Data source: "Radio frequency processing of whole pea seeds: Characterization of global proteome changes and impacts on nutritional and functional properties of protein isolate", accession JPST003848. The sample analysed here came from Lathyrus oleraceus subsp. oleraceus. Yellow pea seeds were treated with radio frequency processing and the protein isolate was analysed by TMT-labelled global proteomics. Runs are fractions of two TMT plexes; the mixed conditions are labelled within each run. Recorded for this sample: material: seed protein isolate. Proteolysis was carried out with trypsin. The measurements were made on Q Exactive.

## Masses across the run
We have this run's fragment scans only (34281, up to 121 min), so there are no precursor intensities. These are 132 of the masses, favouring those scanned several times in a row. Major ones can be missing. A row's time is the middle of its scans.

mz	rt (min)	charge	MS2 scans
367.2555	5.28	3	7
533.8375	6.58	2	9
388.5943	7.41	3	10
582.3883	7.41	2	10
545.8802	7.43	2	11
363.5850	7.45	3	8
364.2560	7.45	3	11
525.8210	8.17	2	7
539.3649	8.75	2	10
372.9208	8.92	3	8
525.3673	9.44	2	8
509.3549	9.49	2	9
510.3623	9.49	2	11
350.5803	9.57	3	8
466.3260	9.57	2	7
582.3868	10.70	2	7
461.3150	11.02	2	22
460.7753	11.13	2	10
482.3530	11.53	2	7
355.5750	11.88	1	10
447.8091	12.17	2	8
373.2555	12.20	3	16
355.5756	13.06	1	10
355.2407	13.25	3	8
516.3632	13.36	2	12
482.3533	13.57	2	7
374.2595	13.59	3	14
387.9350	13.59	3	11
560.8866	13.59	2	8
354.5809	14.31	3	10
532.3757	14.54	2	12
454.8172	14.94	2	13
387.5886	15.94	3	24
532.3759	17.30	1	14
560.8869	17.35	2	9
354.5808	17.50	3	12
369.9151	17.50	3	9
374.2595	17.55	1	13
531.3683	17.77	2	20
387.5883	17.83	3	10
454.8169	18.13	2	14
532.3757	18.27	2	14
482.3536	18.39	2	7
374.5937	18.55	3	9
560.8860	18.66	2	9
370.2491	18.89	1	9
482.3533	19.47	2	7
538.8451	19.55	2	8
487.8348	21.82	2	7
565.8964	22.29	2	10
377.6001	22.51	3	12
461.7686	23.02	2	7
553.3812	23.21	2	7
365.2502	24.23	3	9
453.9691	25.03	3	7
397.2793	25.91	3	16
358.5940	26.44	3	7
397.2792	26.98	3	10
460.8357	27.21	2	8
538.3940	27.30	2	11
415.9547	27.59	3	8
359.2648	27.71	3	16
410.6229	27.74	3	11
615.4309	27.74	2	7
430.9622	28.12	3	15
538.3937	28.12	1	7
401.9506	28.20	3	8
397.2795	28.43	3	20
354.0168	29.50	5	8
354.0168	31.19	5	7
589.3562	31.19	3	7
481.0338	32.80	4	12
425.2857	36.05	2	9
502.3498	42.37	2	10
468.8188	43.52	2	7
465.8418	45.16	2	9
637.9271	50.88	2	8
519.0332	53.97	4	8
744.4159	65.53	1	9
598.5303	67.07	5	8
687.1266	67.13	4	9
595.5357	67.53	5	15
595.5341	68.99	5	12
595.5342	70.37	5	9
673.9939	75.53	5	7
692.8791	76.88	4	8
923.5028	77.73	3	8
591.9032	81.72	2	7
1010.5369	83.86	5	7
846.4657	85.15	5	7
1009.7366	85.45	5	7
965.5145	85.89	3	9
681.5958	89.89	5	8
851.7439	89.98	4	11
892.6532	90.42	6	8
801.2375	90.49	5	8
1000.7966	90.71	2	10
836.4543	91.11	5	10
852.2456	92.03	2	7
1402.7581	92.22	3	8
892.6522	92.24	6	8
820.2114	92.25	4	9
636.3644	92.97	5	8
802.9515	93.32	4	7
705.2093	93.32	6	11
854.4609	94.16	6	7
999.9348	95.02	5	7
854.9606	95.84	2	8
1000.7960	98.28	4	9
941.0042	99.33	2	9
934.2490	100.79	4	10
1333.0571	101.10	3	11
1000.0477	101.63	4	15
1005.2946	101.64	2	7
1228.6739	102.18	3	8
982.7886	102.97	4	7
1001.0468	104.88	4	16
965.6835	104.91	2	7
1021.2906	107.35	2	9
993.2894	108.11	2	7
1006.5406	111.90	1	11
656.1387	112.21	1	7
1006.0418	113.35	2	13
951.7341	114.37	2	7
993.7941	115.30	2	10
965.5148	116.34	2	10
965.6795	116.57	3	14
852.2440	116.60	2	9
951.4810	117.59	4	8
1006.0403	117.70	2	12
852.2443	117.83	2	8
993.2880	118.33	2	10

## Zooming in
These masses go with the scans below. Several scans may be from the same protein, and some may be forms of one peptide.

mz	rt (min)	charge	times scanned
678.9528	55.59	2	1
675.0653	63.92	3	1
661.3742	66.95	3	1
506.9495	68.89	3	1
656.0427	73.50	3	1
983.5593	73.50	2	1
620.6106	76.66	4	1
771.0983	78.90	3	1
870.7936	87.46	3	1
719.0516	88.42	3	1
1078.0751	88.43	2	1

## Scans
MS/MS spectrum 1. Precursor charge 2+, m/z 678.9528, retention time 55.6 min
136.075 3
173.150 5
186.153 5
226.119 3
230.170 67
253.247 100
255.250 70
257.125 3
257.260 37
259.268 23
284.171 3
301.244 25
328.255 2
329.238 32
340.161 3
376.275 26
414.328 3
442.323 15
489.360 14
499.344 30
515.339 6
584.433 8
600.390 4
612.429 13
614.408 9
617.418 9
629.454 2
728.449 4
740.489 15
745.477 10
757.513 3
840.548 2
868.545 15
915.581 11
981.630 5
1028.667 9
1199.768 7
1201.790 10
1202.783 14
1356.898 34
Peaks accounted for: y1 +K[+229.1629] at 376.275; y2 +I at 489.360; y3 +Q at 617.418; y4 +Q at 745.477; y6 +GI at 915.581; y7 +L at 1028.667; b1 +[+229.1629]-V at 329.238; b2 +L at 442.323; b3 +G at 499.344; b4 +I at 612.429; b5 +Q at 740.489; b6 +Q at 868.545; b7 +I at 981.630; y3-17 at 600.390; y4-17 at 728.449; a1 at 301.244; a2 at 414.328; a4 at 584.433; a6 at 840.548; parent at 1356.898; whole tag at 230.170
Match: [+229.1629]-VLGIQQIK[+229.1629], confident, 98%

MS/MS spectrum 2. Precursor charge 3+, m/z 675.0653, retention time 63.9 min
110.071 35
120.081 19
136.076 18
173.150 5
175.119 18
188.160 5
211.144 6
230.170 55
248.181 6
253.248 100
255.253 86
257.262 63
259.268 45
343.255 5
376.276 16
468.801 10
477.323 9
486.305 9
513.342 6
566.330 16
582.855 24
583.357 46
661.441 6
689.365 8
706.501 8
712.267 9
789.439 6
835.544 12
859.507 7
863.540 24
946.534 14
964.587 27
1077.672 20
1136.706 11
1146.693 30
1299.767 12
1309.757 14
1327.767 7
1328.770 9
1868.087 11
Peaks accounted for: y1 +R at 175.119; y4 +PLT at 486.305; y5 +P at 583.357; y7 +YL at 859.507; y8 +S at 946.534; b3 +[+229.1629]-K[+229.1629]FE at 863.540; b4 +T at 964.587; b5 +L at 1077.672; b6^2 +S at 582.855; b7 +Y at 1327.767; y5-17 at 566.330; b6-18 at 1146.693; b7-18 at 1309.757; a2 at 706.501; a3 at 835.544; a7 at 1299.767; immonium F at 120.081; immonium Y at 136.076; whole tag at 230.170; b7 M+1 at 1328.770
Match: [+229.1629]-K[+229.1629]FETLSYLPPLTR, fairly confident, 90%

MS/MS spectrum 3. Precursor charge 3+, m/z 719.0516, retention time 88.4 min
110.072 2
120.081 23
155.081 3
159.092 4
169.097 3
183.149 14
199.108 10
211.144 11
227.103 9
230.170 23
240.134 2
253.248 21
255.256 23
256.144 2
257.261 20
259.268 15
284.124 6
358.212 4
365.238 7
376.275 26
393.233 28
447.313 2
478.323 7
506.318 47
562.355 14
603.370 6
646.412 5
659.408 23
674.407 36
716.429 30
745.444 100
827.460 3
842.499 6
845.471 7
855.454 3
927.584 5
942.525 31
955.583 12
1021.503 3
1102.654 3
Peaks accounted for: y1 +K[+229.1629] at 376.275; y2 +A at 447.313; immonium F at 120.081; immonium W at 159.092; whole tag at 230.170
Match: [+229.1629]-WGIFGDDIQWNFAK[+229.1629], tentative, 60%; alternatively [+229.1629]-M[+15.9949]SGFGRDFGLESLHK[+229.1629], doubtful, 10%
More than one sequence is compatible with the scan.
Likely co-fragmented peptide: [+229.1629]-YIPAAPIFLPEGPWK[+229.1629]/3 at m/z 719.76, with b2 at 506.318; y2 at 562.355; b3 at 603.370; y3 at 659.408; b4 at 674.407; y4 at 716.429; b5 at 745.444; b6 at 842.499; y5 at 845.471; y6 at 942.525; b7 at 955.583; b8 at 1102.654

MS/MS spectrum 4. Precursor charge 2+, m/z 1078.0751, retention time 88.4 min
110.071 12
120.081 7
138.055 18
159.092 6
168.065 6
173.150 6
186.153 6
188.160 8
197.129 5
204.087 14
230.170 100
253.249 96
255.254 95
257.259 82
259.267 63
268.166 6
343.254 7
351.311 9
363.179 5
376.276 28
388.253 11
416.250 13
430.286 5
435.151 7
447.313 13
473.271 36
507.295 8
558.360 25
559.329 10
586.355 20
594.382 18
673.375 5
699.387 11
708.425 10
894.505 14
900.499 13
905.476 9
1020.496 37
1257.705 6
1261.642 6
Peaks accounted for: y1 +K[+229.1629] at 376.276; y2 +A at 447.313; y3 +F at 594.382; y4 +N at 708.425; y5 +W at 894.505; b1 +[+229.1629]-W at 416.250; b2 +G at 473.271; b3 +I at 586.355; b6 +FGD at 905.476; b7 +D at 1020.496; b9 +IQ at 1261.642; y2-17 at 430.286; a1 at 388.253; a3 at 558.360; int(FGDD) at 435.151; immonium F at 120.081; immonium W at 159.092; whole tag at 230.170
Match: [+229.1629]-WGIFGDDIQWNFAK[+229.1629], confident, 99%

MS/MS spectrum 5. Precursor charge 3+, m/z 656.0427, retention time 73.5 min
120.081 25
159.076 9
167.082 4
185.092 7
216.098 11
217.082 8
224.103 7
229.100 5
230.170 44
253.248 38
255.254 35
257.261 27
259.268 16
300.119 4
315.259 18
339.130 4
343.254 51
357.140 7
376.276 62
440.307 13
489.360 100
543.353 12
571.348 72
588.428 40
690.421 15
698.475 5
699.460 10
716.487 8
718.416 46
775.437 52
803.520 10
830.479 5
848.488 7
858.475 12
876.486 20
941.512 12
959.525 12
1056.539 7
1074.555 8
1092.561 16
Peaks accounted for: y1 +K[+229.1629] at 376.276; y2 +L at 489.360; y3 +V at 588.428; y4 +Q at 716.487; y5 +S at 803.520; b1 +[+229.1629]-L at 343.254; b2 +P at 440.307; b3 +M at 571.348; b4 +F at 718.416; b5 +G at 775.437; b6 +T at 876.486; b8 +TD at 1092.561; y4-18 at 698.475; y4-17 at 699.460; b6-18 at 858.475; b7-18 at 959.525; b8-18 at 1074.555; a1 at 315.259; a3 at 543.353; a4 at 690.421; a6 at 848.488; int(GT) at 159.076; int(SQ) at 216.098; int(TD) at 217.082; int(PM) at 229.100; immonium F at 120.081; whole tag at 230.170
Match: [+229.1629]-LPMFGTTDASQVLK[+229.1629], confident, 99%

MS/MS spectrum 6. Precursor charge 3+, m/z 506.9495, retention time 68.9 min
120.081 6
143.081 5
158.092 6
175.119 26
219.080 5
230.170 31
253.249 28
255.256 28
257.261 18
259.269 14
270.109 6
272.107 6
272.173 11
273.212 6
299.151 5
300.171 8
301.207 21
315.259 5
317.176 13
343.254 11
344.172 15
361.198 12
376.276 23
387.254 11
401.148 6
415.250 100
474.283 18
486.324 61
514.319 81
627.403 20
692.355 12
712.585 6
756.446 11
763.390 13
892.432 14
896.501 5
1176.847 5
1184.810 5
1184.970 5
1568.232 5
Peaks accounted for: y1 +R at 175.119; y2 +W at 361.198; y3 +L at 474.283; y5 +SM at 692.355; y6 +A at 763.390; y7 +E at 892.432; b1 +[+229.1629]-A at 301.207; b2 +N at 415.250; b3 +V at 514.319; b4 +L at 627.403; b5 +E at 756.446; y1-17 at 158.092; y2-17 at 344.172; b7-18 at 896.501; a1 at 273.212; a2 at 387.254; a3 at 486.324; int(SM) at 219.080; int(LW-28) at 272.173; int(LW) at 300.171; whole tag at 230.170
Match: [+229.1629]-ANVLEASMLWR, confident, 99%

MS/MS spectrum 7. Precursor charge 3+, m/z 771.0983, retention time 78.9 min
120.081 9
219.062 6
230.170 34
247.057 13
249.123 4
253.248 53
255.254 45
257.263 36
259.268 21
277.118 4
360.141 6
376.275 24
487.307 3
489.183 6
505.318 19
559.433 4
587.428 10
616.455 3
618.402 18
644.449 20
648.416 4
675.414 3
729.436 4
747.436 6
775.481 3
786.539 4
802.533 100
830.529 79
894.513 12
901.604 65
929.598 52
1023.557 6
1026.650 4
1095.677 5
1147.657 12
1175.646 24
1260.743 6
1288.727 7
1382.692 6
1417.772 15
Peaks accounted for: y1 +K[+229.1629] at 376.275; y2 +E at 505.318; y3 +L at 618.402; y5 +FE at 894.513; y6 +E at 1023.557; y9 +PC[+45.9877]L at 1382.692; b1 +[+229.1629]-K[+229.1629] at 587.428; b2 +G at 644.449; b3 +W at 830.529; b4 +V at 929.598; b5 +P at 1026.650; b6 +C[+45.9877] at 1175.646; b7 +L at 1288.727; b8 +E at 1417.772; y2-18 at 487.307; y4-18 at 729.436; a1 at 559.433; a2 at 616.455; a3 at 802.533; a4 at 901.604; a6 at 1147.657; a7 at 1260.743; int(PC[+45.9877]-28) at 219.062; int(PC[+45.9877]) at 247.057; int(EF-28) at 249.123; int(EF) at 277.118; int(PC[+45.9877]L) at 360.141; int(PC[+45.9877]LE) at 489.183; immonium F at 120.081; whole tag at 230.170
Match: [+229.1629]-K[+229.1629]GWVPC[+45.9877]LEFELEK[+229.1629], fairly confident, 90%

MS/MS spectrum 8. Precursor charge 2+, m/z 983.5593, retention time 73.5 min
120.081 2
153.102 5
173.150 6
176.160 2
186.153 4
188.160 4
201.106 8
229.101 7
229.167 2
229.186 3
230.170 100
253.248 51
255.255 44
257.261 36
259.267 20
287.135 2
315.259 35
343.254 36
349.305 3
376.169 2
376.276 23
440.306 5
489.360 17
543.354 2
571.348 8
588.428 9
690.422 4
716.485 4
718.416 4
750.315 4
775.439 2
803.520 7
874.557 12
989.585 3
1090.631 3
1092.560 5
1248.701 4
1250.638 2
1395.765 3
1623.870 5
The same neutral mass as scan 5, at another charge and at about the same time. The peaks in common include that scan's b4, b5, b8, y1, y2, y3, y4 and y5.
Peaks accounted for: y1 +K[+229.1629] at 376.276; y2 +L at 489.360; y3 +V at 588.428; y4 +Q at 716.485; y5 +S at 803.520; y6 +A at 874.557; y7 +D at 989.585; y8 +T at 1090.631; y10 +GT at 1248.701; y11 +F at 1395.765; y13 +PM at 1623.870; b1 +[+229.1629]-L at 343.254; b2 +P at 440.306; b3 +M at 571.348; b4 +F at 718.416; b5 +G at 775.439; b8 +TTD at 1092.560; b10 +AS at 1250.638; a1 at 315.259; a3 at 543.354; a4 at 690.422; int(ASQ) at 287.135; int(PMF) at 376.169; immonium F at 120.081; whole tag at 230.170
Match: [+229.1629]-LPMFGTTDASQVLK[+229.1629], confident, 99%

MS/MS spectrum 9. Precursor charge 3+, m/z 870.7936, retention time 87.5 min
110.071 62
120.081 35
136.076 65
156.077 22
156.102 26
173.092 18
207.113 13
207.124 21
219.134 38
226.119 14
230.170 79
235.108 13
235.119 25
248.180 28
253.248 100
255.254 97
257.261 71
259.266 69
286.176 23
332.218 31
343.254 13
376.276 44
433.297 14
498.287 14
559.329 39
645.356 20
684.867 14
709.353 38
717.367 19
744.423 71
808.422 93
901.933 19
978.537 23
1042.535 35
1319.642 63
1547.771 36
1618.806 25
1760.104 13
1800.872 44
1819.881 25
Peaks accounted for: none
Match: not identified

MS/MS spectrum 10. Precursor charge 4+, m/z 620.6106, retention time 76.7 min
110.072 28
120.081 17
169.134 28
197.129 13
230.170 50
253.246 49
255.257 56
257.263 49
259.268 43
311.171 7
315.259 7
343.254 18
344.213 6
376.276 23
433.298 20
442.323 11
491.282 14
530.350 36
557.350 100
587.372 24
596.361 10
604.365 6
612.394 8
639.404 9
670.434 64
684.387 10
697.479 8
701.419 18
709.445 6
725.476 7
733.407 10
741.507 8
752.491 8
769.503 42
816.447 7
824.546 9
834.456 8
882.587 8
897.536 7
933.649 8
Peaks accounted for: y1 +K[+229.1629] at 376.276; y4 +SLK[+229.1629] at 933.649; b1 +[+229.1629]-N at 344.213; b2 +F at 491.282; b3 +I at 604.365; b4 +E at 733.407; b5 +T at 834.456; b5-18 at 816.447; immonium H at 110.072; immonium F at 120.081; whole tag at 230.170
Match: [+229.1629]-NFIETFHEIADSLK[+229.1629]K[+229.1629], fairly confident, 90%

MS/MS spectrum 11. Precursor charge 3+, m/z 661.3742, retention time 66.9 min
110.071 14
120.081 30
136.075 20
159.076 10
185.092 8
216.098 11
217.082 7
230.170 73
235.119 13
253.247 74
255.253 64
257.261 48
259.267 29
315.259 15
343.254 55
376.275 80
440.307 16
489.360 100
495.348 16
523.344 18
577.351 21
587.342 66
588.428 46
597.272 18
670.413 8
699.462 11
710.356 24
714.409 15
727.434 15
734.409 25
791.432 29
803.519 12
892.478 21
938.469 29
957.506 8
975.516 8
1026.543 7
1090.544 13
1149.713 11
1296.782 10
Relative to scan 5, this peptide measures about 15.99 Da heavier. The peaks in common include that scan's b1, b2, y1, y2, y3 and y5. Shifted by that mass: that scan's b3 to 587.342, b4 to 734.409, b5 to 791.432, b6 to 892.478.
Peaks accounted for: y1 +K[+229.1629] at 376.275; y2 +L at 489.360; y3 +V at 588.428; y5 +SQ at 803.519; b1 +[+229.1629]-L at 343.254; b2 +P at 440.307; b3 +M[+15.9949] at 587.342; b4 +F at 734.409; b5 +G at 791.432; b6 +T at 892.478; y4-17 at 699.462; b3-64 at 523.344; b4-64 at 670.413; b5-64 at 727.434; b7-18 at 975.516; b8-18 at 1090.544; a1 at 315.259; int(GT) at 159.076; int(SQ) at 216.098; int(TD) at 217.082; immonium F at 120.081; whole tag at 230.170
Match: [+229.1629]-LPM[+15.9949]FGTTDASQVLK[+229.1629], confident, 99%

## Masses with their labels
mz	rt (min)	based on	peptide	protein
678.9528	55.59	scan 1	[+229.1629]-VLGIQQIK[+229.1629]	26S proteasome non-ATPase regulatory subunit 13 B (A0A9D4YEL6)
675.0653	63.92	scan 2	[+229.1629]-K[+229.1629]FETLSYLPPLTR	RBCS.3A (or a close relative)
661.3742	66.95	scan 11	[+229.1629]-LPM[+15.9949]FGTTDASQVLK[+229.1629]	RBCS.3A (or a close relative)
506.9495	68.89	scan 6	[+229.1629]-ANVLEASMLWR	3-isopropylmalate dehydrogenase (A0A9D5AM99)
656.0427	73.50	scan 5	[+229.1629]-LPMFGTTDASQVLK[+229.1629]	RBCS.3A (or a close relative)
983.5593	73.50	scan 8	[+229.1629]-LPMFGTTDASQVLK[+229.1629]	RBCS.3A (or a close relative)
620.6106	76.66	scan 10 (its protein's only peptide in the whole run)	[+229.1629]-NFIETFHEIADSLK[+229.1629]K[+229.1629]	Ran-binding protein 1 c (A0A9D5BI24) (rests on one peptide)
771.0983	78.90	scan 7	[+229.1629]-K[+229.1629]GWVPC[+45.9877]LEFELEK[+229.1629]	RBCS.3A (or a close relative)
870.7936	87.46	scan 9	unlabelled	-
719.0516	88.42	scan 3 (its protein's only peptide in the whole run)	[+229.1629]-WGIFGDDIQWNFAK[+229.1629] (uncertain)	Glutathione peroxidase (A0A9D4VI11), if the peptide is right (rests on one peptide)
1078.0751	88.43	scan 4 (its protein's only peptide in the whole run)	[+229.1629]-WGIFGDDIQWNFAK[+229.1629]	Glutathione peroxidase (A0A9D4VI11) (rests on one peptide)

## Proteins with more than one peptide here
- Scans 2, 5, 7, 8 and 11: 3 peptides of Ribulose bisphosphate carboxylase small subunit, chloroplastic 3 (RBCS.3A, P07689). These scans cover residues 68-80, 93-105 and 129-142 of its 180 residues. Each could also come from a close relative.